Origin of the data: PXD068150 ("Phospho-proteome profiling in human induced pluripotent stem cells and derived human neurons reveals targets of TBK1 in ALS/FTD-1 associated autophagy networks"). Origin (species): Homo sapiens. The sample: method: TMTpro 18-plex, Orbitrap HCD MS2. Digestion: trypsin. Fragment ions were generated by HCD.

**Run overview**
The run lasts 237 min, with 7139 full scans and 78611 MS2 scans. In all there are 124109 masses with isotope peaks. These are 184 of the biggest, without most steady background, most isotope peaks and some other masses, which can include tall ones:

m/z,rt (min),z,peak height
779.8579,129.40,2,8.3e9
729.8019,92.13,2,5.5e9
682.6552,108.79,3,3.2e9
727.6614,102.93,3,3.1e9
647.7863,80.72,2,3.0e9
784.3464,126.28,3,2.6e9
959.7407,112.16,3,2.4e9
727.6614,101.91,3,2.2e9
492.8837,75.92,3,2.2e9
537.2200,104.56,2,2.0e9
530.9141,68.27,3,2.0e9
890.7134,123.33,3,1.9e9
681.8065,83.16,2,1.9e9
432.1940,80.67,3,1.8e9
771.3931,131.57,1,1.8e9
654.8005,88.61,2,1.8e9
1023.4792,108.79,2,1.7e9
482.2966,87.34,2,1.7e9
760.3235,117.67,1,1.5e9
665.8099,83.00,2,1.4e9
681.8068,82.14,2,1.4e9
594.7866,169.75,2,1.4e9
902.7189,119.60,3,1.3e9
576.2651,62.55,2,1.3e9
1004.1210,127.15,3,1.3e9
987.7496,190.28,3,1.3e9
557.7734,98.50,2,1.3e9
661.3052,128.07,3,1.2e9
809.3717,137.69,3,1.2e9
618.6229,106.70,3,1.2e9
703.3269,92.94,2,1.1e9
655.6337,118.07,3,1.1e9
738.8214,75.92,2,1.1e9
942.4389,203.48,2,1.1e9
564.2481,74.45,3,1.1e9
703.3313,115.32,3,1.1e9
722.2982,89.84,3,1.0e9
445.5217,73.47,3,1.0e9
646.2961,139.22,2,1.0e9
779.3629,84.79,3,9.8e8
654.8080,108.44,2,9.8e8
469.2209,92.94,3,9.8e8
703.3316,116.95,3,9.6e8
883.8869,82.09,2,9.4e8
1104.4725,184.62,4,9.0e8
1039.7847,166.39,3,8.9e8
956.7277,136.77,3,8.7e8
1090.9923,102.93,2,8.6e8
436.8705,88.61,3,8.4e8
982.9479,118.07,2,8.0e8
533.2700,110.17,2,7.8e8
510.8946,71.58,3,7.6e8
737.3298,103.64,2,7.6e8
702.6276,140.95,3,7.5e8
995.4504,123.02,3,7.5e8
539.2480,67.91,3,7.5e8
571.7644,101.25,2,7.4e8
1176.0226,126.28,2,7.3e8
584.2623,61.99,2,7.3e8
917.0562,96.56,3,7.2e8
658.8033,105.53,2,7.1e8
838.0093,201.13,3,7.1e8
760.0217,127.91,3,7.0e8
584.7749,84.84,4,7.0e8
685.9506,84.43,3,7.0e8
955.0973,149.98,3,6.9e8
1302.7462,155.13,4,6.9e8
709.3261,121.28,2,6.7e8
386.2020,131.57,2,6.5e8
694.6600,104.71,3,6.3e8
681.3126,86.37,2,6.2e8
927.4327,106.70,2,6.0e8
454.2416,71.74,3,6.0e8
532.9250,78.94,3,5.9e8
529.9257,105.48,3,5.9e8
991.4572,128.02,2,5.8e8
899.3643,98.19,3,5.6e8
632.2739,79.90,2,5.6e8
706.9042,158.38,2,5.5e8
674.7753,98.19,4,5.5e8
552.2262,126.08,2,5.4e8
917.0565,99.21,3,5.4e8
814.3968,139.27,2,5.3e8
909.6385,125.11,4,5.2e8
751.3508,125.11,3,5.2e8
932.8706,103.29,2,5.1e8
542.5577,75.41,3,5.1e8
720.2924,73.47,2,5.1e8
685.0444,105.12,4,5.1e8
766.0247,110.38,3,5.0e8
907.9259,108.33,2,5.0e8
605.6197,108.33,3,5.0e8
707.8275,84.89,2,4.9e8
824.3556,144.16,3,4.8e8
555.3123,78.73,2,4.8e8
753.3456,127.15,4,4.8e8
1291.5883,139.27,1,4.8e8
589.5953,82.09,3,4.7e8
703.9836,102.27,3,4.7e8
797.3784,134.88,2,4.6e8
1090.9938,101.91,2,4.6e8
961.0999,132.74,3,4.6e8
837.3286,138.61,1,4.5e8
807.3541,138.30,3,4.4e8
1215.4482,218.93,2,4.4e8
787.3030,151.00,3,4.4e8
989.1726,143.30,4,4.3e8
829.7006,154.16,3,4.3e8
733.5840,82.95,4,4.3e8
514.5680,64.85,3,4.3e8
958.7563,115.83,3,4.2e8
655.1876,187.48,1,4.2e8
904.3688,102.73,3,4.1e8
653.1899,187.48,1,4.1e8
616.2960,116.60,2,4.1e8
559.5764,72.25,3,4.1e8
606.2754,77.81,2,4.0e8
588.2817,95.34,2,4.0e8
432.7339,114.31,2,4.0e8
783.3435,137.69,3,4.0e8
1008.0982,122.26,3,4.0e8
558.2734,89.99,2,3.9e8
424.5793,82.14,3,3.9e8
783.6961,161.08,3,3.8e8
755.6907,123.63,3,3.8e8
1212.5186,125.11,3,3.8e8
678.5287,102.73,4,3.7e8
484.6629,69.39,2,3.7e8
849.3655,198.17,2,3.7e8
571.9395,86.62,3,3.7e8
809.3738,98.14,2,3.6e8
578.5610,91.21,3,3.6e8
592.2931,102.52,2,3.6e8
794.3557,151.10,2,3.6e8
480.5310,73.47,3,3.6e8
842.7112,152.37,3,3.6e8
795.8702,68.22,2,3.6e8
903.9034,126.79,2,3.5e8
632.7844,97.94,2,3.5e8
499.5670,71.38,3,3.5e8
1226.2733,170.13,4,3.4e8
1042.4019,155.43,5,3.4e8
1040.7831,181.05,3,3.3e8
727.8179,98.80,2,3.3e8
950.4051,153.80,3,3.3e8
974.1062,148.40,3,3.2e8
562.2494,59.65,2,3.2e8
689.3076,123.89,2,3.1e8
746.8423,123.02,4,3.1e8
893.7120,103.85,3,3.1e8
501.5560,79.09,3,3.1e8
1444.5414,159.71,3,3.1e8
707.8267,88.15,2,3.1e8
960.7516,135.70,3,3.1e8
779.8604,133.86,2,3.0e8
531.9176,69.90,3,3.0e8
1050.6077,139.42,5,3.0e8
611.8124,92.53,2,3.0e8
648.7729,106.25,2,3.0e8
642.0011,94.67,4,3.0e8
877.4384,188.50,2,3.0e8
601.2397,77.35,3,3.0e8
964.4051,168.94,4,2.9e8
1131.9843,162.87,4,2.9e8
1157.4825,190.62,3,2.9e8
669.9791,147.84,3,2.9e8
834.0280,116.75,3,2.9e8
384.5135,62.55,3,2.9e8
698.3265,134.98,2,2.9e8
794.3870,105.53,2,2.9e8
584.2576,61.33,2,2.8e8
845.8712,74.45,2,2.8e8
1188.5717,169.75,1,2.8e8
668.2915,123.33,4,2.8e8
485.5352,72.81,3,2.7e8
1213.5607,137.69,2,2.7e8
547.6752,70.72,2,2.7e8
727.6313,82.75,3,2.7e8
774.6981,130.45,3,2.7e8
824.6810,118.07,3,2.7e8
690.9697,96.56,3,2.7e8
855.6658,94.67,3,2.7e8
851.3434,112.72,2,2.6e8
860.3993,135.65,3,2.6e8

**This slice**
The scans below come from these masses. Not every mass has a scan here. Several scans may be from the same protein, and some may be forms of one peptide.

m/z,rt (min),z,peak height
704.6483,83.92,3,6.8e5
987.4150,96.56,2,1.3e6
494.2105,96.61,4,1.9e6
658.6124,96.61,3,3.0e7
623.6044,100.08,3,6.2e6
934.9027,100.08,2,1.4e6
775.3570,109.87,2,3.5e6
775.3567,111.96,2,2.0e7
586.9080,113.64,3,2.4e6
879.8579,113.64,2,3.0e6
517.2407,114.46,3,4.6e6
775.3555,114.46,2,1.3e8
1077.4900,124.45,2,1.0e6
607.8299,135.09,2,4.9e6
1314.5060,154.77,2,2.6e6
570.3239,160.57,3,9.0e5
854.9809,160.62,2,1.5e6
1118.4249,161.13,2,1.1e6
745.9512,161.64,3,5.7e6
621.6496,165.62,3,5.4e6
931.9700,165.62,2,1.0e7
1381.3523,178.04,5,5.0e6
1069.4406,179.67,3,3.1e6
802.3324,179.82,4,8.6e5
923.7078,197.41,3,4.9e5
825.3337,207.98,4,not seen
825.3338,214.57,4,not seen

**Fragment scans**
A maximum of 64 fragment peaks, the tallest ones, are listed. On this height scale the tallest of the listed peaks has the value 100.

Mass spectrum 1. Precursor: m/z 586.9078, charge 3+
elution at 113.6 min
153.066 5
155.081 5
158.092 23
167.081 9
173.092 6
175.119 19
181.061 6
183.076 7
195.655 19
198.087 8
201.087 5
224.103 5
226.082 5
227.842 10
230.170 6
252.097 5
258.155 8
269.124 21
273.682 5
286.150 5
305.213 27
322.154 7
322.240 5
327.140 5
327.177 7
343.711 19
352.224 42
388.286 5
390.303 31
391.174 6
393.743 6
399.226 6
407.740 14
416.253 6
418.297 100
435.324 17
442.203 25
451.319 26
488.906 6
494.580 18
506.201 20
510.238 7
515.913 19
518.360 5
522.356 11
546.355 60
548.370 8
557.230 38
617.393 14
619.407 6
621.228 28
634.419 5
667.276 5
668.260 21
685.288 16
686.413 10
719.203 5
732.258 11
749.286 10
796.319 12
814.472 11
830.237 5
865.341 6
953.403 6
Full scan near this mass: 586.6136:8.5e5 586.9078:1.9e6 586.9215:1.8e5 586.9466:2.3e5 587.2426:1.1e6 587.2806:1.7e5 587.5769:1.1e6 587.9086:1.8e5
Top hit: [TMTpro]-IQAS[Phospho]QQDDS[Phospho]M[Oxidation]R (prob. 0.99)
Fragment matches: 153.066 = y2-NH3++, 158.092 = y1-NH3, 175.119 = y1, 258.155 = y2-CH4SO, 305.213 = whole tag, 322.154 = y2, 390.303 = a1, 391.174 = y3-H3PO4, 418.297 = b1, 506.201 = y4-H3PO4, 518.360 = a2, 546.355 = b2, 617.393 = b3, 621.228 = y5-H3PO4, 686.413 = b4-H3PO4, 719.203 = y5, 749.286 = y6-H3PO4, 814.472 = b5-H3PO4, 830.237 = y6-NH3

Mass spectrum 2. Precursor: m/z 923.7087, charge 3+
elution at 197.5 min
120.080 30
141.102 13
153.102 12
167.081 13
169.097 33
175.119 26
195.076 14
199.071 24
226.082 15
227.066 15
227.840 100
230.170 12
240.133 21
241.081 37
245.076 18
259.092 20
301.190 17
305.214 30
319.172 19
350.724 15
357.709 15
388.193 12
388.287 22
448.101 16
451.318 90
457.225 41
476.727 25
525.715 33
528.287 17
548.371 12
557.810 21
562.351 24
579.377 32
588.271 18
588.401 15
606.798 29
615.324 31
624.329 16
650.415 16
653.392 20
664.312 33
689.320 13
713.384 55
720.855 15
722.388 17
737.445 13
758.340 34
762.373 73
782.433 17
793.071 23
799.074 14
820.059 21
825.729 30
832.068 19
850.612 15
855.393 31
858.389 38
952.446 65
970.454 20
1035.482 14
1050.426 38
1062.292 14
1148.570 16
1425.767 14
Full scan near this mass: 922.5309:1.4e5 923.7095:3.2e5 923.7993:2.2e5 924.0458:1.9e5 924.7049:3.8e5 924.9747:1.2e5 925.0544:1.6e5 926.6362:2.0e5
Top hit: [TMTpro]-ARS[Phospho]VDALDDLT[Phospho]PPS[Phospho]TAES[Phospho]GSR (prob. 0.90)
Fragment matches: 175.119 = y1, 301.190 = b3-H3PO4++, 305.214 = whole tag, 319.172 = y3, 350.724 = b4-H3PO4++, 388.193 = y4-H3PO4, 457.225 = b5++, 525.715 = y10-H3PO4++, 557.810 = b8-H3PO4++, 588.271 = y6-H3PO4, 606.798 = b8++, 615.324 = b9-H3PO4++, 664.312 = b9++, 689.320 = y7-H3PO4, 720.855 = b10++, 762.373 = b11-H3PO4++, 1050.426 = y10-H3PO4

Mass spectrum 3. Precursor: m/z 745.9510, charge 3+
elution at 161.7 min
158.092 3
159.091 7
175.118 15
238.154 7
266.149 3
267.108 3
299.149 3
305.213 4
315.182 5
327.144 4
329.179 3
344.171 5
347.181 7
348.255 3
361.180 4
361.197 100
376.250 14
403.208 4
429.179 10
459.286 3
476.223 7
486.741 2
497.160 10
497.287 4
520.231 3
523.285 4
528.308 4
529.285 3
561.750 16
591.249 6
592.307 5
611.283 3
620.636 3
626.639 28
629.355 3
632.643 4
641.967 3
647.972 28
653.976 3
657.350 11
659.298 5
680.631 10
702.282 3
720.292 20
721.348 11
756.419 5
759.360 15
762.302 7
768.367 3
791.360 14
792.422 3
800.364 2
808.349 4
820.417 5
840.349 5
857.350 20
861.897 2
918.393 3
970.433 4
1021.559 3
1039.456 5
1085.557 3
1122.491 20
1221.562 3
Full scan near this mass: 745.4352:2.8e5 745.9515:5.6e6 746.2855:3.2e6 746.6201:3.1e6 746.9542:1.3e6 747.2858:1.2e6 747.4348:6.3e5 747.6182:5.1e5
Top hit: [TMTpro]-AM[Oxidation]S[Phospho]EVT[Phospho]S[Phospho]LHEDDWR (prob. 0.99)
Fragment matches: 158.092 = y1-NH3, 159.091 = imm(W), 175.118 = y1, 267.108 = int. HE, 305.213 = whole tag, 344.171 = y2-NH3, 348.255 = a1, 361.197 = y2, 376.250 = b1, 429.179 = y6++, 459.286 = b2-CH4SO, 476.223 = y3, 497.160 = int. HEDD, 520.231 = y8-H3PO4++, 523.285 = b2, 591.249 = y4, 592.307 = b3-H3PO4, 702.282 = y5-H2O, 720.292 = y5, 721.348 = b4-H3PO4, 820.417 = b5-H3PO4, 857.350 = y6, 918.393 = b5, 970.433 = y7, 1039.456 = y8-H3PO4

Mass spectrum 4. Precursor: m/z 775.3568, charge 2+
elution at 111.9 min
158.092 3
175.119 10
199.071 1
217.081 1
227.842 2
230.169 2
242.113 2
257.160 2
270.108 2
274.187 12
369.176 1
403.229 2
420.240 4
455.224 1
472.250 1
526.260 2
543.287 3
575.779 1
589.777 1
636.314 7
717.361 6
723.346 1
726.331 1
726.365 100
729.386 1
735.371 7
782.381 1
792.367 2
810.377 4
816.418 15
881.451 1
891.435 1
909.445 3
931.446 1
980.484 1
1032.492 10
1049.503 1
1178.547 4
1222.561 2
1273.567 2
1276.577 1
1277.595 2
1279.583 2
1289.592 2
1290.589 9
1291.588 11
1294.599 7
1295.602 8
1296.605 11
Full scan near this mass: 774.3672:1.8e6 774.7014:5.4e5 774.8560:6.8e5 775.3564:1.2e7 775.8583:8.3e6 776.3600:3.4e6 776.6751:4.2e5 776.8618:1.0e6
Top hit: [TMTpro]-DTDSSVAS[Phospho]EVR (prob. 0.99)
Fragment matches: 158.092 = y1-NH3, 175.119 = y1, 199.071 = int. TD-H2O, 217.081 = int. TD, 257.160 = y2-NH3, 274.187 = y2, 403.229 = y3, 420.240 = b1, 472.250 = y4-H3PO4, 543.287 = y5-H3PO4, 636.314 = b3, 723.346 = b4, 726.365 = prec-H3PO4++, 729.386 = y7-H3PO4, 782.381 = a5, 792.367 = b5-H2O, 810.377 = b5, 816.418 = y8-H3PO4, 881.451 = a6, 891.435 = b6-H2O, 909.445 = b6, 931.446 = y9-H3PO4, 980.484 = b7, 1032.492 = y10-H3PO4, 1049.503 = b8-H3PO4, 1178.547 = b9-H3PO4

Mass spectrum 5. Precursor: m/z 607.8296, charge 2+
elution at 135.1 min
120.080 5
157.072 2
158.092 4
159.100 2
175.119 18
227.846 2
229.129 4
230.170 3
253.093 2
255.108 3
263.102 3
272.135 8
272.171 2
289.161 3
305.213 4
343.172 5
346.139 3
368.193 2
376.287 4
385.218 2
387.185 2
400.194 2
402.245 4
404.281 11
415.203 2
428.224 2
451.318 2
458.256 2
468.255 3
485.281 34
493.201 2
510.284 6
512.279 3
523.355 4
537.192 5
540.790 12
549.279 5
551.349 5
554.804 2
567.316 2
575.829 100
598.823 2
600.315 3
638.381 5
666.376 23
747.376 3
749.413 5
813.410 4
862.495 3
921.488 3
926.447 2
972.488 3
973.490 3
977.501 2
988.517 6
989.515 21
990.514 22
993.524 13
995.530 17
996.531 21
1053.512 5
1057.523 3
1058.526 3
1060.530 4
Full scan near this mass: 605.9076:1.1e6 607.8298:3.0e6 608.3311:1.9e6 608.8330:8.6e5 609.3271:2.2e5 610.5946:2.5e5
Top hit: [TMTpro]-VFDM[Oxidation]LNR (prob. 0.99)
Fragment matches: 120.080 = imm(F), 158.092 = y1-NH3, 175.119 = y1, 272.135 = y2-NH3, 289.161 = y2, 305.213 = whole tag, 376.287 = a1, 385.218 = y3-NH3, 402.245 = y3, 404.281 = b1, 485.281 = y4-CH4SO, 523.355 = a2, 549.279 = y4, 551.349 = b2, 575.829 = prec-CH4SO++, 598.823 = prec-H2O++, 638.381 = a3, 666.376 = b3, 747.376 = y6-CH4SO, 749.413 = b4-CH4SO, 813.410 = b4, 862.495 = b5-CH4SO

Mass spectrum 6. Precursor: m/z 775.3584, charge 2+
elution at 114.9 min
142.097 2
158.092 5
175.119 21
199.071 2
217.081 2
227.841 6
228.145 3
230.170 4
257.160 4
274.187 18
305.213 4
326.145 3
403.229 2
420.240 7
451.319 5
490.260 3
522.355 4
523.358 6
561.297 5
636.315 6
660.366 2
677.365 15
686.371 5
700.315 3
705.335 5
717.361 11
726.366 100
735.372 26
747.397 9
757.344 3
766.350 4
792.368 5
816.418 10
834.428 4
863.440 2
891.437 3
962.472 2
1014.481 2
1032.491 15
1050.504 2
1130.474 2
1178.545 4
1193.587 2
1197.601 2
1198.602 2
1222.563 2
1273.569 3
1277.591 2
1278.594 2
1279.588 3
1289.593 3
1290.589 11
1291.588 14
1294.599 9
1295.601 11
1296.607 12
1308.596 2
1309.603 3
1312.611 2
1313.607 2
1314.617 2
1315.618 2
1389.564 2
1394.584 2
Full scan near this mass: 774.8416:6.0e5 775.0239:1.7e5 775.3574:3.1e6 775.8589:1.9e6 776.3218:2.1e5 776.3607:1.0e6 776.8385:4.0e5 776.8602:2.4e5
Same precursor as scan 4, but 3 min later. A modification may sit on another residue here, which would move the fragments between the two sites. The peaks in common include scan 4's b1, b3, y1, y2 and y3.
Top hit: [TMTpro]-DTDS[Phospho]SVASEVR (prob. 0.95)
Fragment matches: 158.092 = y1-NH3, 175.119 = y1, 199.071 = int. TD-H2O, 217.081 = int. TD, 257.160 = y2-NH3, 274.187 = y2, 305.213 = whole tag, 403.229 = y3, 420.240 = b1, 490.260 = y4, 561.297 = y5, 636.315 = b3, 660.366 = y6, 705.335 = b4-H3PO4, 726.366 = prec-H3PO4++, 747.397 = y7, 766.350 = prec-H2O++, 792.368 = b5-H3PO4, 816.418 = y8-H3PO4, 891.437 = b6-H3PO4, 962.472 = b7-H3PO4, 1032.491 = y10-H3PO4, 1130.474 = y10, 1178.545 = b9-H3PO4

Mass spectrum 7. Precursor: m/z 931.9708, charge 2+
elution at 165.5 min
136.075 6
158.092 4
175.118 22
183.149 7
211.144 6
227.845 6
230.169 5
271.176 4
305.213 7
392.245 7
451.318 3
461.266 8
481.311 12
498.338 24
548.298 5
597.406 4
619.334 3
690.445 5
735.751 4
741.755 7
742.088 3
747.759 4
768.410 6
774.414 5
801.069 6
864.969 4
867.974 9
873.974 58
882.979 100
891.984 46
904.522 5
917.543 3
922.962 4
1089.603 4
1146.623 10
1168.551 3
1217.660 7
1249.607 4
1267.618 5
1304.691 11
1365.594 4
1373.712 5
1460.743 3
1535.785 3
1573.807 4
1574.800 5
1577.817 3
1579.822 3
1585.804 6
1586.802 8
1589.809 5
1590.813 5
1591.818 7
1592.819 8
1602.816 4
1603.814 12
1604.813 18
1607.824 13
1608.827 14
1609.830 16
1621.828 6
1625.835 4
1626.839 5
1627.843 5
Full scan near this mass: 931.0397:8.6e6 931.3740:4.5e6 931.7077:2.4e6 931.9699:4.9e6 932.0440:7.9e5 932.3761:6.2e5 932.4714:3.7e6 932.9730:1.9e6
Top hit: [TMTpro]-SS[Phospho]SAGGQGSYVPLLR (prob. 0.95)
Fragment matches: 136.075 = imm(Y), 158.092 = y1-NH3, 175.118 = y1, 183.149 = int. PL-CO, 211.144 = int. PL, 271.176 = y2-NH3, 305.213 = whole tag, 392.245 = b1, 461.266 = b2-H3PO4, 481.311 = y4-NH3, 498.338 = y4, 548.298 = b3-H3PO4, 597.406 = y5, 619.334 = b4-H3PO4, 882.979 = prec-H3PO4++, 904.522 = y8, 922.962 = prec-H2O++, 1089.603 = y10, 1146.623 = y11, 1168.551 = b10-H3PO4, 1217.660 = y12, 1267.618 = b11-H3PO4, 1304.691 = y13, 1365.594 = b11, 1373.712 = y14-H3PO4

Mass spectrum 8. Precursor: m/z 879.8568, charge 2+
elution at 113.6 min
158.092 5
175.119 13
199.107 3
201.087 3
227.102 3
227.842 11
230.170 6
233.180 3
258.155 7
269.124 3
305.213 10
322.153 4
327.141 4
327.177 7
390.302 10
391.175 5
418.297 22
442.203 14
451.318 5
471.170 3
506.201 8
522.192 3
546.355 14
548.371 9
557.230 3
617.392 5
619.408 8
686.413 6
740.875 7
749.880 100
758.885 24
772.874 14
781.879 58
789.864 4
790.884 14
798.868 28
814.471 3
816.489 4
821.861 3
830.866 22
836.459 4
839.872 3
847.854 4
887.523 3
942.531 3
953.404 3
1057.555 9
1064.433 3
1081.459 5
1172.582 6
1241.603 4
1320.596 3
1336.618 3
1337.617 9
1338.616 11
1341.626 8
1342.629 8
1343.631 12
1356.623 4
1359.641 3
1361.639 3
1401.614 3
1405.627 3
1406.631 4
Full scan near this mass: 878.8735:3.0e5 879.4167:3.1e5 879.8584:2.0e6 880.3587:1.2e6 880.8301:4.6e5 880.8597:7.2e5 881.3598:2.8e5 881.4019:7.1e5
The same neutral mass as scan 1, in a different charge state and at about the same time. The peaks in common include scan 1's b1, b2, b3, y1 and y2.
Top hit: [TMTpro]-IQAS[Phospho]QQDDS[Phospho]M[Oxidation]R (prob. 0.99)
Fragment matches: 158.092 = y1-NH3, 175.119 = y1, 258.155 = y2-CH4SO, 305.213 = whole tag, 322.153 = y2, 390.302 = a1, 391.175 = y3-H3PO4, 418.297 = b1, 506.201 = y4-H3PO4, 546.355 = b2, 617.392 = b3, 686.413 = b4-H3PO4, 814.471 = b5-H3PO4, 830.866 = prec-H3PO4++, 847.854 = prec-CH4SO++, 942.531 = b6-H3PO4, 1057.555 = b7-H3PO4, 1172.582 = b8-H3PO4

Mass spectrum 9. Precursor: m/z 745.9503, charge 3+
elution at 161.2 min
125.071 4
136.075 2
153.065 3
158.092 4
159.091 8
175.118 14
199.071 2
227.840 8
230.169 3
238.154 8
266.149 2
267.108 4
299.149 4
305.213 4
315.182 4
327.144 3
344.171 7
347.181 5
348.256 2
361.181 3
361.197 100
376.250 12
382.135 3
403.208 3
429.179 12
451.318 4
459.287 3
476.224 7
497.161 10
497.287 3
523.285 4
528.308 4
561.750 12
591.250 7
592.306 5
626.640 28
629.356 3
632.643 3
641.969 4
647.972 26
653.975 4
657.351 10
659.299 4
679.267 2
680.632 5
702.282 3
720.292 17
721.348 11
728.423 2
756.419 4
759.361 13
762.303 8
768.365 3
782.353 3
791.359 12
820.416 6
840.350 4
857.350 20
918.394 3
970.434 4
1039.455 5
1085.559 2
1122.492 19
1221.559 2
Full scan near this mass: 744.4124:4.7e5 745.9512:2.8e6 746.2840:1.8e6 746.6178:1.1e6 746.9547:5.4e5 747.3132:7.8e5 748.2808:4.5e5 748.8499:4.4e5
The same precursor as scan 3. Shared peaks include scan 3's y1, y2, y3, y4, y5, y6, y6++ and y7.
Top hit: [TMTpro]-AM[Oxidation]S[Phospho]EVT[Phospho]S[Phospho]LHEDDWR (prob. 0.98)
Fragment matches: 158.092 = y1-NH3, 159.091 = imm(W), 175.118 = y1, 267.108 = int. HE, 305.213 = whole tag, 344.171 = y2-NH3, 348.256 = a1, 361.197 = y2, 376.250 = b1, 382.135 = int. HED, 429.179 = y6++, 459.287 = b2-CH4SO, 476.224 = y3, 497.161 = int. HEDD, 523.285 = b2, 591.250 = y4, 592.306 = b3-H3PO4, 702.282 = y5-H2O, 720.292 = y5, 721.348 = b4-H3PO4, 820.416 = b5-H3PO4, 857.350 = y6, 918.394 = b5, 970.434 = y7, 1039.455 = y8-H3PO4

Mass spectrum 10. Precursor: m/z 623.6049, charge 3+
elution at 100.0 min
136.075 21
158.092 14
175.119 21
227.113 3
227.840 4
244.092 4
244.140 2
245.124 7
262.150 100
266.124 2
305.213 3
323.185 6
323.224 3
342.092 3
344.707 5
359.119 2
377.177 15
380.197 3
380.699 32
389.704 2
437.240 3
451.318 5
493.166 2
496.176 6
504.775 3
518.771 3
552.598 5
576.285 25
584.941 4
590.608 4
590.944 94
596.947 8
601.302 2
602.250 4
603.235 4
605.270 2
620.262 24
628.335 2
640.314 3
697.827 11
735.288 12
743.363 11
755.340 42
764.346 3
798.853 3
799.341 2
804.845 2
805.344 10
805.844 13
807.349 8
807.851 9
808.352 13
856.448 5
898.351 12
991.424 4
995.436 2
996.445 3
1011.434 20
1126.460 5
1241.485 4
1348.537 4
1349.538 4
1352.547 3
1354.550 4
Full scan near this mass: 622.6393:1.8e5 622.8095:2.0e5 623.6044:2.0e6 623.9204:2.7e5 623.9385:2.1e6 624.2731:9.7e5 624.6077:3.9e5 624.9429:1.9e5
Top hit: [TMTpro]-S[Phospho]RDDLYDQDDSR (prob. 0.99)
Fragment matches: 136.075 = imm(Y), 158.092 = y1-NH3, 175.119 = y1, 244.092 = int. DQ, 244.140 = y2-H2O, 245.124 = y2-NH3, 262.150 = y2, 305.213 = whole tag, 323.185 = b3-H3PO4++, 359.119 = int. DQD, 377.177 = y3, 380.699 = b4-H3PO4++, 437.240 = b5-H3PO4++, 518.771 = b6-H3PO4++, 576.285 = b7-H3PO4++, 590.944 = prec-H3PO4+++, 602.250 = y5-H2O, 603.235 = y5-NH3, 620.262 = y5, 640.314 = b8-H3PO4++, 697.827 = b9-H3PO4++, 735.288 = y6, 755.340 = b10-H3PO4++, 798.853 = b11-H3PO4++, 898.351 = y7, 1011.434 = y8, 1126.460 = y9, 1241.485 = y10

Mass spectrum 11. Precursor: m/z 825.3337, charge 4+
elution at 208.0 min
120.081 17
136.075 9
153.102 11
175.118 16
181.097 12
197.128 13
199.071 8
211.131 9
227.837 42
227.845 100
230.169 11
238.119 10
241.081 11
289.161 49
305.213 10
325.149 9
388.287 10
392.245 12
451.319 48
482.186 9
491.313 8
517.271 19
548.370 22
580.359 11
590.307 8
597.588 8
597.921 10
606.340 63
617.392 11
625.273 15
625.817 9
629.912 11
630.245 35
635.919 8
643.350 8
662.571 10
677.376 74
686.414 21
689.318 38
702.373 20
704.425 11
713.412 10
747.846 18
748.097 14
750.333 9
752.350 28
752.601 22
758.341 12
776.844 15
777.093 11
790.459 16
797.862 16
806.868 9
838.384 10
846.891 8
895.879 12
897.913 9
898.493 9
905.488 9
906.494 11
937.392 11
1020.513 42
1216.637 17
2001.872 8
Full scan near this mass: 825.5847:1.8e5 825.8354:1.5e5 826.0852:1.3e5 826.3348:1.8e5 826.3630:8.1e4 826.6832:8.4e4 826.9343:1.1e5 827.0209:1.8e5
Top hit: unidentified

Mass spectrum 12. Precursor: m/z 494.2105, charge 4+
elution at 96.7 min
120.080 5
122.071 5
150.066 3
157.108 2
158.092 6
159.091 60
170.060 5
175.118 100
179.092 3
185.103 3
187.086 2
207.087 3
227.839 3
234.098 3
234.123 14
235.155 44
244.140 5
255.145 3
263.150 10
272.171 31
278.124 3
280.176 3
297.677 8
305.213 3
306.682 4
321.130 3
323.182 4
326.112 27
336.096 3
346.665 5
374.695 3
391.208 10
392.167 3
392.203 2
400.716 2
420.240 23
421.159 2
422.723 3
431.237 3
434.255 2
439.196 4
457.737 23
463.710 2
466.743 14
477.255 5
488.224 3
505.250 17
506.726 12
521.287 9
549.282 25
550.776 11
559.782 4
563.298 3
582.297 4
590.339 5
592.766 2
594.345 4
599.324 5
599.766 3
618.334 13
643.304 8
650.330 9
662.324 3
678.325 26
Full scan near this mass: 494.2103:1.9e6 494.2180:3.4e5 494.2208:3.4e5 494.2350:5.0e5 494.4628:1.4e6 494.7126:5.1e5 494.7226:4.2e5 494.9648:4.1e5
Top hit: [TMTpro]-DEEWGGHS[Phospho]PRS[Phospho]PR (prob. 0.85)
Fragment matches: 157.108 = y1-H2O, 158.092 = y1-NH3, 159.091 = imm(W), 175.118 = y1, 255.145 = y2-NH3, 272.171 = y2, 297.677 = y5-H3PO4++, 305.213 = whole tag, 346.665 = y5++, 420.240 = b1, 421.159 = y3-H2O, 506.726 = y9-H3PO4++, 521.287 = a2, 549.282 = b2, 592.766 = b8-H3PO4++, 594.345 = y5-H3PO4, 599.766 = y10-H3PO4++, 650.330 = a3, 678.325 = b3

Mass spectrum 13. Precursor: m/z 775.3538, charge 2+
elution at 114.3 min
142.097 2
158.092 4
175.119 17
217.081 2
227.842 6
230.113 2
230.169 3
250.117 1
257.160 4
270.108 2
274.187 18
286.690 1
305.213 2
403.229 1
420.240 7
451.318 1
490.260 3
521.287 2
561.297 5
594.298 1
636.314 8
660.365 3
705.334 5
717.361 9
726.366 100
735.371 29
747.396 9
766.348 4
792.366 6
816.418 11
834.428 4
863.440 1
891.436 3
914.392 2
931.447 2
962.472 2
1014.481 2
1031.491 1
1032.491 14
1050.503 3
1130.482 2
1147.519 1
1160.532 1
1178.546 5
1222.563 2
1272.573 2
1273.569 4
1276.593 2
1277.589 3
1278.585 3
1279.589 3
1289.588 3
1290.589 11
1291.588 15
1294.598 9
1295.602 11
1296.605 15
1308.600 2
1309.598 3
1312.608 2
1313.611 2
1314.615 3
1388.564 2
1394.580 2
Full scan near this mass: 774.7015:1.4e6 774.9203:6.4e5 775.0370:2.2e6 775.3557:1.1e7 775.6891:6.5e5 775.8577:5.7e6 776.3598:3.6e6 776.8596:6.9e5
The same precursor as scan 4, but 2 min later. A modification may sit on another residue here, which would move the fragments between the two sites. The peaks in common include scan 4's b1, b3, y1, y2 and y3.
Top hit: [TMTpro]-DTDS[Phospho]SVASEVR (prob. 0.98)
Fragment matches: 158.092 = y1-NH3, 175.119 = y1, 217.081 = int. TD, 257.160 = y2-NH3, 274.187 = y2, 305.213 = whole tag, 403.229 = y3, 420.240 = b1, 490.260 = y4, 521.287 = b2, 561.297 = y5, 636.314 = b3, 660.365 = y6, 705.334 = b4-H3PO4, 726.366 = prec-H3PO4++, 747.396 = y7, 766.348 = prec-H2O++, 792.366 = b5-H3PO4, 816.418 = y8-H3PO4, 891.436 = b6-H3PO4, 914.392 = y8, 931.447 = y9-H3PO4, 962.472 = b7-H3PO4, 1032.491 = y10-H3PO4, 1178.546 = b9-H3PO4

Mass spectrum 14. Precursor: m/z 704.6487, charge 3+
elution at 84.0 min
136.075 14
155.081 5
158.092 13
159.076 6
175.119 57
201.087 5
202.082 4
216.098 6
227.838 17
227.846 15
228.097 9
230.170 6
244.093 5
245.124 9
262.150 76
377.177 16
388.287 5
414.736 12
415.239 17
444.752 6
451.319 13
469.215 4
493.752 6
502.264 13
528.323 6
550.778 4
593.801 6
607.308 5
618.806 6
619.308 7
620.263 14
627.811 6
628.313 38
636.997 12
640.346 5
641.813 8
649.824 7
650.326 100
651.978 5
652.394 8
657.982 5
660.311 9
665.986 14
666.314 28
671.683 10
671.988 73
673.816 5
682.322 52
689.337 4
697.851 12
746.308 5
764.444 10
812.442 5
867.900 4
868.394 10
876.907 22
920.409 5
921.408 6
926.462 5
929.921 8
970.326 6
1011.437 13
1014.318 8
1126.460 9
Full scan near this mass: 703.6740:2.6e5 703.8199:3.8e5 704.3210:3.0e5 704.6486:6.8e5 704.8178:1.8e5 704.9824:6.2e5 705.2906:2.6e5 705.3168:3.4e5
Against scan 10, the neutral mass is about 243.13 Da heavier. The peaks in common include that scan's y1, y2, y3, y5, y8 and y9.
Top hit: [TMTpro]-S[Phospho]RSRDDLYDQDDSR (prob. 0.55) or [TMTpro]-SRS[Phospho]RDDLYDQDDSR (prob. 0.40)
These differ only in where the modification sits.
Fragment matches (best match): 136.075 = imm(Y), 158.092 = y1-NH3, 175.119 = y1, 216.098 = int. DQ-CO, 244.093 = int. DQ, 245.124 = y2-NH3, 262.150 = y2, 377.177 = y3, 444.752 = b5-H3PO4++, 502.264 = b6-H3PO4++, 620.263 = y5, 628.313 = b2, 671.988 = prec-H3PO4+++, 697.851 = b9-H3PO4++, 876.907 = b12-H3PO4++, 1011.437 = y8, 1126.460 = y9

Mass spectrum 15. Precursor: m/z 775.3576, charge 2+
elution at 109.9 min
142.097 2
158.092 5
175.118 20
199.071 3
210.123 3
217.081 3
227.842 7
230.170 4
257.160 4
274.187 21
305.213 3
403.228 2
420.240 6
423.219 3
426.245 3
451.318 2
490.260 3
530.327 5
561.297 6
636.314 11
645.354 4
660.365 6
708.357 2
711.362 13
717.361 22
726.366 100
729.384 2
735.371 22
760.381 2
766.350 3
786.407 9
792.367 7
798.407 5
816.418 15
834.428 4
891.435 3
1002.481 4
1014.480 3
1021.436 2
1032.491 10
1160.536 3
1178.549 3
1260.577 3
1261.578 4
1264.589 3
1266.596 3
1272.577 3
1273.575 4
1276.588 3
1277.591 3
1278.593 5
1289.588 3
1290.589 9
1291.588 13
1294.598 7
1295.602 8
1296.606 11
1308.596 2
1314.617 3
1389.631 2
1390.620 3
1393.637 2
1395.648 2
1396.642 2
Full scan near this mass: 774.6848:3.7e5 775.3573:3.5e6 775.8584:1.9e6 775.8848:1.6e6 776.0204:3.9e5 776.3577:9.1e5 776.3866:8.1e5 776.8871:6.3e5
The same precursor as scan 6, but 5 min earlier. A modification may sit on another residue here, which would move the fragments between the two sites. Recurring here: scan 6's b1, b3, y1, y2, y3, y4, y5 and y6.
Top hit: [TMTpro]-DTDSS[Phospho]VASEVR (prob. 0.80) or [TMTpro]-DTDS[Phospho]SVASEVR (prob. 0.15)
These differ only in where the modification sits.
Fragment matches (best match): 158.092 = y1-NH3, 175.118 = y1, 199.071 = int. TD-H2O, 217.081 = int. TD, 257.160 = y2-NH3, 274.187 = y2, 305.213 = whole tag, 403.228 = y3, 420.240 = b1, 490.260 = y4, 561.297 = y5, 636.314 = b3, 660.365 = y6, 726.366 = prec-H3PO4++, 729.384 = y7-H3PO4, 766.350 = prec-H2O++, 792.367 = b5-H3PO4, 816.418 = y8-H3PO4, 891.435 = b6-H3PO4, 1032.491 = y10-H3PO4, 1178.549 = b9-H3PO4

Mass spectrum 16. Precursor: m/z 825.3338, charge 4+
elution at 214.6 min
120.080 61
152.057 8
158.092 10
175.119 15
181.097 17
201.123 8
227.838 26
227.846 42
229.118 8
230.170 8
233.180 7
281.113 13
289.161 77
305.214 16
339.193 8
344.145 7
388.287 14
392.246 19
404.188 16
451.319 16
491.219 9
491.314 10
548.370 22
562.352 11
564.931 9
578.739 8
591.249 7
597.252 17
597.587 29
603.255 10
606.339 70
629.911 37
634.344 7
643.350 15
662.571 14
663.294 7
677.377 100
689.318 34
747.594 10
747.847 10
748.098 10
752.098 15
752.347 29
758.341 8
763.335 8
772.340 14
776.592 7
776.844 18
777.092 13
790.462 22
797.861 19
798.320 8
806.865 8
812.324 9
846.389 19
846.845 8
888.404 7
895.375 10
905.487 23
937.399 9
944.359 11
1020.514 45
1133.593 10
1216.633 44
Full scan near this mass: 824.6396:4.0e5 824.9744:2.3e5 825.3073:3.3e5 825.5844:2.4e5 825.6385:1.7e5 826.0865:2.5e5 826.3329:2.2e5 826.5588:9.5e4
Top hit: no confident match

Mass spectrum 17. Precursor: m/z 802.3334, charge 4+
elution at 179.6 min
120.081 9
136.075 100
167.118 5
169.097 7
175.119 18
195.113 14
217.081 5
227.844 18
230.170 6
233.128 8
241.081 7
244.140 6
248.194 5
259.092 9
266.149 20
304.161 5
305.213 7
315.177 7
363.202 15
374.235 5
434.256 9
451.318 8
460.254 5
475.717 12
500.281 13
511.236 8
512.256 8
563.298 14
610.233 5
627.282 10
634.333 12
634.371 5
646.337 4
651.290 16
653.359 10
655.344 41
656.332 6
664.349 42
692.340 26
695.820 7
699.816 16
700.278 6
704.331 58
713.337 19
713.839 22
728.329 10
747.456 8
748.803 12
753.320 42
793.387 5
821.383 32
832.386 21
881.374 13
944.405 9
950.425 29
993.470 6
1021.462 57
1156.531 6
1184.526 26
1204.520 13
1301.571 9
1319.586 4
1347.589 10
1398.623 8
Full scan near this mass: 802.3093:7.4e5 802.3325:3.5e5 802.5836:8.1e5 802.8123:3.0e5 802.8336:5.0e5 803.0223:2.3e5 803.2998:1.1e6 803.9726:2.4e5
Top hit: [TMTpro]-EEEEEAYYPPAPPPYSETDS[Phospho]QAS[Phospho]R (prob. 0.80) or [TMTpro]-EEEEEAYYPPAPPPY[Phospho]SETDSQAS[Phospho]R (prob. 0.10)
These differ only in where the modification sits.
Fragment matches (best match): 136.075 = imm(Y), 167.118 = int. PP-CO, 169.097 = int. PA, 175.119 = y1, 195.113 = int. PP, 217.081 = int. SE, 241.081 = int. EE-H2O, 244.140 = y2-H3PO4, 259.092 = int. EE, 266.149 = int. PPA, 305.213 = whole tag, 315.177 = y3-H3PO4, 363.202 = int. PPAP, 434.256 = b1, 460.254 = int. PPAPP, 563.298 = b2, 610.233 = y5-H3PO4, 664.349 = a3, 692.340 = b3, 700.278 = y12-H3PO4++, 748.803 = y13-H3PO4++, 793.387 = a4, 821.383 = b4, 881.374 = y16-H3PO4++, 950.425 = b5, 993.470 = a6, 1021.462 = b6, 1156.531 = a7, 1184.526 = b7, 1319.586 = a8, 1347.589 = b8

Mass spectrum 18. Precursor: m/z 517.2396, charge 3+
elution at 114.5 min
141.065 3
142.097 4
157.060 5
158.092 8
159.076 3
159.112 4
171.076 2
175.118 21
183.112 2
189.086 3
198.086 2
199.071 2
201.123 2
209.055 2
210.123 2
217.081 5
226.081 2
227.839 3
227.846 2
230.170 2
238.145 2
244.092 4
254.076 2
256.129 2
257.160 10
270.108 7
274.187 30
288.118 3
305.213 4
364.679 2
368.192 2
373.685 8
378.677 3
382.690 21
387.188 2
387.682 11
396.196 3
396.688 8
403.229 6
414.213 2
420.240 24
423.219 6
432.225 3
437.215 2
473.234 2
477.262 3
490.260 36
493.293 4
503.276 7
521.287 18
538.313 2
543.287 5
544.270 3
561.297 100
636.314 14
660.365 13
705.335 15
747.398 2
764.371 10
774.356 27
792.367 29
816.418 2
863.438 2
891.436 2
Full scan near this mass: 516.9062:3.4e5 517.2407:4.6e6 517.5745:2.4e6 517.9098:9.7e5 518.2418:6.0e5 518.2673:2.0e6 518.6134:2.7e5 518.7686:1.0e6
The same neutral mass as scan 4, in a different charge state, but 3 min later. A modification may sit on another residue here, which would move the fragments between the two sites. The peaks in common include scan 4's b1, b3, y1, y2 and y3.
Top hit: [TMTpro]-DTDS[Phospho]SVASEVR (prob. 0.95)
Fragment matches: 141.065 = int. AS-H2O, 158.092 = y1-NH3, 159.076 = int. AS, 175.118 = y1, 189.086 = int. TD-CO, 199.071 = int. TD-H2O, 217.081 = int. TD, 257.160 = y2-NH3, 270.108 = int. ASE-H2O, 274.187 = y2, 288.118 = int. ASE, 305.213 = whole tag, 387.188 = int. VASE, 403.229 = y3, 420.240 = b1, 473.234 = y4-NH3, 490.260 = y4, 493.293 = a2, 503.276 = b2-H2O, 521.287 = b2, 543.287 = y5-H2O, 544.270 = y5-NH3, 561.297 = y5, 636.314 = b3, 660.365 = y6, 705.335 = b4-H3PO4, 747.398 = y7, 792.367 = b5-H3PO4, 816.418 = y8-H3PO4, 891.436 = b6-H3PO4

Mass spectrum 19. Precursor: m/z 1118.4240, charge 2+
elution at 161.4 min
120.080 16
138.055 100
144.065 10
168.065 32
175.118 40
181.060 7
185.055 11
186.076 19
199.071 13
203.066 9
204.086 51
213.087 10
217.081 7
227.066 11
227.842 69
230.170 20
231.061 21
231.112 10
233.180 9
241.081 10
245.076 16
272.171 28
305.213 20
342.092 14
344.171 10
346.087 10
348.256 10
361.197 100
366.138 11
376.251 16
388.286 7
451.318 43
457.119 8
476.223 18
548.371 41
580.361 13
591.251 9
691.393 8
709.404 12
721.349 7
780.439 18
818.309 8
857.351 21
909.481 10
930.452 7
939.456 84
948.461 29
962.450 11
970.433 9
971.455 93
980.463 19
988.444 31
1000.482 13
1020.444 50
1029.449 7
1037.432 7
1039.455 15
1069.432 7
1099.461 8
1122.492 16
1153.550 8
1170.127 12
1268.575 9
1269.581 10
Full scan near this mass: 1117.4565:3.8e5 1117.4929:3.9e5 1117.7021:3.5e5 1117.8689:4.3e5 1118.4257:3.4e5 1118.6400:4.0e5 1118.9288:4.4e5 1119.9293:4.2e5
The same neutral mass as scan 3, at another charge and at about the same time. Shared peaks include scan 3's b1, y1, y2, y3, y4, y6 and y7.
Top hit: [TMTpro]-AM[Oxidation]S[Phospho]EVT[Phospho]S[Phospho]LHEDDWR (prob. 0.95)
Fragment matches: 175.118 = y1, 305.213 = whole tag, 344.171 = y2-NH3, 348.256 = a1, 361.197 = y2, 376.251 = b1, 476.223 = y3, 591.251 = y4, 721.349 = b4-H3PO4, 857.351 = y6, 970.433 = y7, 1039.455 = y8-H3PO4, 1069.432 = prec-H3PO4++

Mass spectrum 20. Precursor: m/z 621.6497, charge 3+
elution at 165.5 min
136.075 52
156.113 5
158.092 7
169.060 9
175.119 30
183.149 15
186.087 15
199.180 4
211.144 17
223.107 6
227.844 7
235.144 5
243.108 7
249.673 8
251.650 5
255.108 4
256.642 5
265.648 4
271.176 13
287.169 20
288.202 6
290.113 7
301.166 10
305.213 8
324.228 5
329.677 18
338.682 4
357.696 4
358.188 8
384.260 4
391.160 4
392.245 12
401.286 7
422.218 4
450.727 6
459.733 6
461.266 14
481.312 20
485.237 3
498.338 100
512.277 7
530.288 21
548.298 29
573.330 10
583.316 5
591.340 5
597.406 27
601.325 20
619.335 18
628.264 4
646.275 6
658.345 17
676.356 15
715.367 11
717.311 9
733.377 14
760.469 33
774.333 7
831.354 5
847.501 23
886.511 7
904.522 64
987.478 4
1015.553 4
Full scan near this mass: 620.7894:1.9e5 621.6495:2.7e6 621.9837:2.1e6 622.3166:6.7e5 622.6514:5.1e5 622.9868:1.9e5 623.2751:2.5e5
Same neutral mass as scan 7, at another charge and at about the same time. Shared peaks include scan 7's b1, y1, y4, y5 and y8.
Top hit: [TMTpro]-SS[Phospho]SAGGQGSYVPLLR (prob. 0.85) or [TMTpro]-SSS[Phospho]AGGQGSYVPLLR (prob. 0.10)
These differ only in where the modification sits.
Fragment matches (best match): 136.075 = imm(Y), 158.092 = y1-NH3, 175.119 = y1, 183.149 = int. PL-CO, 186.087 = int. GQ, 211.144 = int. PL, 243.108 = int. GGQ, 249.673 = y4++, 271.176 = y2-NH3, 288.202 = y2, 305.213 = whole tag, 324.228 = int. PLL, 384.260 = y3-NH3, 392.245 = b1, 401.286 = y3, 461.266 = b2-H3PO4, 481.312 = y4-NH3, 498.338 = y4, 548.298 = b3-H3PO4, 597.406 = y5, 619.335 = b4-H3PO4, 628.264 = b3-H2O, 646.275 = b3, 676.356 = b5-H3PO4, 717.311 = b4, 733.377 = b6-H3PO4, 760.469 = y6, 774.333 = b5, 831.354 = b6, 847.501 = y7, 886.511 = y8-H2O, 904.522 = y8, 1015.553 = y9-NH3

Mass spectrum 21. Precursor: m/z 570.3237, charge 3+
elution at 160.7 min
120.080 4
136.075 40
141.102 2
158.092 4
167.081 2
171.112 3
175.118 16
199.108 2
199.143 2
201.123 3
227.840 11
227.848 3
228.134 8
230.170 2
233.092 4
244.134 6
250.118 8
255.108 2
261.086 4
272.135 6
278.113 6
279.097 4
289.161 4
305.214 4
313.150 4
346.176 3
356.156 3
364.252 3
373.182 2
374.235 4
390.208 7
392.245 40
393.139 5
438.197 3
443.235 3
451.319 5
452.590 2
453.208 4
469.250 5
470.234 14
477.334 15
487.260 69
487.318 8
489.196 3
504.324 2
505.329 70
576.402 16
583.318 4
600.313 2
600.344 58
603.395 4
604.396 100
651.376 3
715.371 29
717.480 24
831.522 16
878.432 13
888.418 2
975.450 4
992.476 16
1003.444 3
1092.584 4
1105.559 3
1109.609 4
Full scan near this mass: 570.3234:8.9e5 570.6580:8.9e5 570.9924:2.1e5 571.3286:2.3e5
Top hit: [TMTpro]-SLVINYDLPTNR (prob. 0.99)
Fragment matches: 136.075 = imm(Y), 158.092 = y1-NH3, 171.112 = int. PT-CO, 175.118 = y1, 199.108 = int. PT, 228.134 = int. IN, 244.134 = y4++, 250.118 = int. NY-CO, 272.135 = y2-NH3, 278.113 = int. NY, 279.097 = int. YD, 289.161 = y2, 305.214 = whole tag, 313.150 = int. PTN, 364.252 = a1, 373.182 = y3-NH3, 390.208 = y3, 392.245 = b1, 393.139 = int. NYD, 469.250 = y4-H2O, 470.234 = y4-NH3, 477.334 = a2, 487.260 = y4, 487.318 = b2-H2O, 505.329 = b2, 576.402 = a3, 583.318 = y5-NH3, 600.344 = y5, 604.396 = b3, 715.371 = y6, 717.480 = b4, 831.522 = b5, 878.432 = y7, 975.450 = y8-NH3, 992.476 = y8, 1092.584 = b7-NH3, 1105.559 = y9, 1109.609 = b7

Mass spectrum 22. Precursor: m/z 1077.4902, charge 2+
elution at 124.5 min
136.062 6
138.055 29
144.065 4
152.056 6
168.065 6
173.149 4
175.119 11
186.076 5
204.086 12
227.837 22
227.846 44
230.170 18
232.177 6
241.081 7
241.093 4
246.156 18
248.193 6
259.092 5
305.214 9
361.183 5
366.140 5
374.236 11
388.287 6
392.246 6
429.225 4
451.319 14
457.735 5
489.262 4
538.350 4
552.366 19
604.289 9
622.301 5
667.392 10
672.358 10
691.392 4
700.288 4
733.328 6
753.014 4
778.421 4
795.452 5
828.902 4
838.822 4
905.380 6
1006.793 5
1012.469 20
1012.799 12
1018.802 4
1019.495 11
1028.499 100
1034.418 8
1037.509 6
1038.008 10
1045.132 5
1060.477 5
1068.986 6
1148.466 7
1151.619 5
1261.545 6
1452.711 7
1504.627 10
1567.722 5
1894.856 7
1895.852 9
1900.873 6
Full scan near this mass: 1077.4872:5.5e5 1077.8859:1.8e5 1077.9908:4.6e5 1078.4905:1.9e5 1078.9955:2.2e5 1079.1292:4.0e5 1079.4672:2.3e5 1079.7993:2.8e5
Top hit: [TMTpro]-S[Phospho]DDEGDENLQDTK[TMTpro] (prob. 0.99)
Fragment matches: 305.214 = whole tag, 451.319 = y1, 489.262 = b2-H3PO4, 552.366 = y2, 604.289 = b3-H3PO4, 667.392 = y3, 733.328 = b4-H3PO4, 778.421 = y4-NH3, 795.452 = y4, 905.380 = b6-H3PO4, 1028.499 = prec-H3PO4++, 1034.418 = b7-H3PO4, 1148.466 = b8-H3PO4, 1151.619 = y7, 1261.545 = b9-H3PO4, 1452.711 = y10, 1504.627 = b11-H3PO4

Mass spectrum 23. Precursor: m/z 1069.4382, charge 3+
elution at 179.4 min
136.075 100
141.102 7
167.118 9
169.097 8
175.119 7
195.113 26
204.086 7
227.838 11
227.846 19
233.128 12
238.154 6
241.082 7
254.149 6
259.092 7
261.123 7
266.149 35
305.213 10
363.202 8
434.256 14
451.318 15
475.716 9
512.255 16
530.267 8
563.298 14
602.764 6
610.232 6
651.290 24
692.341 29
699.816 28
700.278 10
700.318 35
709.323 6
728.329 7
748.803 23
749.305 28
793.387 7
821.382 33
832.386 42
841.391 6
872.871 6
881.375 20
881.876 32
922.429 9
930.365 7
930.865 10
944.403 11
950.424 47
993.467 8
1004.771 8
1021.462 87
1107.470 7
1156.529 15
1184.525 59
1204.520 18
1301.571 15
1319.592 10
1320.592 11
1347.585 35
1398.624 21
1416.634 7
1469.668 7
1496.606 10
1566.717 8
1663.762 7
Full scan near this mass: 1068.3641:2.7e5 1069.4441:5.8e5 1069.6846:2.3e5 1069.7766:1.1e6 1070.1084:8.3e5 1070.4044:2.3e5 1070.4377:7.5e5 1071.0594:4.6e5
Top hit: [TMTpro]-EEEEEAYYPPAPPPY[Phospho]SETDS[Phospho]QASR (prob. 0.15) or [TMTpro]-EEEEEAYYPPAPPPYS[Phospho]ETDS[Phospho]QASR (prob. 0.15) or [TMTpro]-EEEEEAYYPPAPPPYSET[Phospho]DS[Phospho]QASR (prob. 0.15) or [TMTpro]-EEEEEAYYPPAPPPYS[Phospho]ETDSQAS[Phospho]R (prob. 0.15)
These differ only in where the modification sits.
Fragment matches (best match): 136.075 = imm(Y), 141.102 = int. PA-CO, 167.118 = int. PP-CO, 169.097 = int. PA, 175.119 = y1, 195.113 = int. PP, 233.128 = int. YP-CO, 241.082 = int. EE-H2O, 259.092 = int. EE, 261.123 = int. YP, 266.149 = int. PPA, 305.213 = whole tag, 363.202 = int. PPAP, 434.256 = b1, 530.267 = y5-H3PO4, 563.298 = b2, 610.232 = y5-H2O, 692.341 = b3, 700.278 = y12-H3PO4++, 748.803 = y13-H3PO4++, 749.305 = y13-H3PO4++ isotope, 793.387 = a4, 821.382 = b4, 881.375 = y16-H3PO4++, 881.876 = y16-H3PO4++ isotope, 922.429 = a5, 930.365 = y16++, 930.865 = y16++ isotope, 950.424 = b5, 993.467 = a6, 1021.462 = b6, 1156.529 = a7, 1184.525 = b7, 1319.592 = a8, 1320.592 = a8 isotope, 1347.585 = b8, 1496.606 = y13-H3PO4

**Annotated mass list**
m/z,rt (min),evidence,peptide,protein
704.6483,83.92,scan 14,[TMTpro]-S[Phospho]RSRDDLYDQDDSR (site uncertain),LSR
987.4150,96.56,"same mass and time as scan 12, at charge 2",[TMTpro]-DEEWGGHS[Phospho]PRS[Phospho]PR,LSR
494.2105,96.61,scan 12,[TMTpro]-DEEWGGHS[Phospho]PRS[Phospho]PR,LSR
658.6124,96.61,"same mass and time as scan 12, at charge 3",[TMTpro]-DEEWGGHS[Phospho]PRS[Phospho]PR,LSR
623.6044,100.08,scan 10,[TMTpro]-S[Phospho]RDDLYDQDDSR,LSR
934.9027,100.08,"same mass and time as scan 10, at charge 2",[TMTpro]-S[Phospho]RDDLYDQDDSR,LSR
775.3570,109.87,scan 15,[TMTpro]-DTDSS[Phospho]VASEVR (site uncertain),LSR
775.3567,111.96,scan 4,[TMTpro]-DTDSSVAS[Phospho]EVR,LSR
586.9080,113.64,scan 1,[TMTpro]-IQAS[Phospho]QQDDS[Phospho]M[Oxidation]R,LSR
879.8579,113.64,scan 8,[TMTpro]-IQAS[Phospho]QQDDS[Phospho]M[Oxidation]R,LSR
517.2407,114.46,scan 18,[TMTpro]-DTDS[Phospho]SVASEVR,LSR
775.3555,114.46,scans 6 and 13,[TMTpro]-DTDS[Phospho]SVASEVR,LSR
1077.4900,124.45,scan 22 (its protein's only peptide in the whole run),[TMTpro]-S[Phospho]DDEGDENLQDTK[TMTpro],TCF4 (rests on one peptide)
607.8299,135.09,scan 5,[TMTpro]-VFDM[Oxidation]LNR,EIF4A1 (or a close relative)
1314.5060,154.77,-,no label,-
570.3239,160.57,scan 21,[TMTpro]-SLVINYDLPTNR,EIF4A1 (or a close relative)
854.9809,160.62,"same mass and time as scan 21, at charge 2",[TMTpro]-SLVINYDLPTNR,EIF4A1 (or a close relative)
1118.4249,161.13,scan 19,[TMTpro]-AM[Oxidation]S[Phospho]EVT[Phospho]S[Phospho]LHEDDWR,LSR
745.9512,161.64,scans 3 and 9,[TMTpro]-AM[Oxidation]S[Phospho]EVT[Phospho]S[Phospho]LHEDDWR,LSR
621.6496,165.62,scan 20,[TMTpro]-SS[Phospho]SAGGQGSYVPLLR (site uncertain),LSR
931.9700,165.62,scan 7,[TMTpro]-SS[Phospho]SAGGQGSYVPLLR,LSR
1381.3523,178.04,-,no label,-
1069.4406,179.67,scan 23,[TMTpro]-EEEEEAYYPPAPPPY[Phospho]SETDS[Phospho]QASR (only a guess),"LSR, if the peptide is right"
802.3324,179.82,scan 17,[TMTpro]-EEEEEAYYPPAPPPYSETDS[Phospho]QAS[Phospho]R (site uncertain),LSR
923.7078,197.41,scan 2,[TMTpro]-ARS[Phospho]VDALDDLT[Phospho]PPS[Phospho]TAES[Phospho]GSR,LSR
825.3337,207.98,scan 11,no label,-
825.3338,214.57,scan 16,no label,-

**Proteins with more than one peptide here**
- Scans 1, 2, 3, 4, 6, 7, 8, 9, 10, 12, 13, 14, 15, 17, 18, 19 and 20: 9 peptides of Lipolysis-stimulated lipoprotein receptor (LSR, Q86X29). These scans cover residues 363-388, 393-403, 430-443, 457-469, 491-511, 528-541 and 609-632 of its 649 residues. Scan 23 may belong here too.
- Scans 5 and 21: 2 peptides of Eukaryotic initiation factor 4A-I (EIF4A1, P60842). These scans cover residues 162-168 and 342-353 of its 406 residues. Each could also come from a close relative.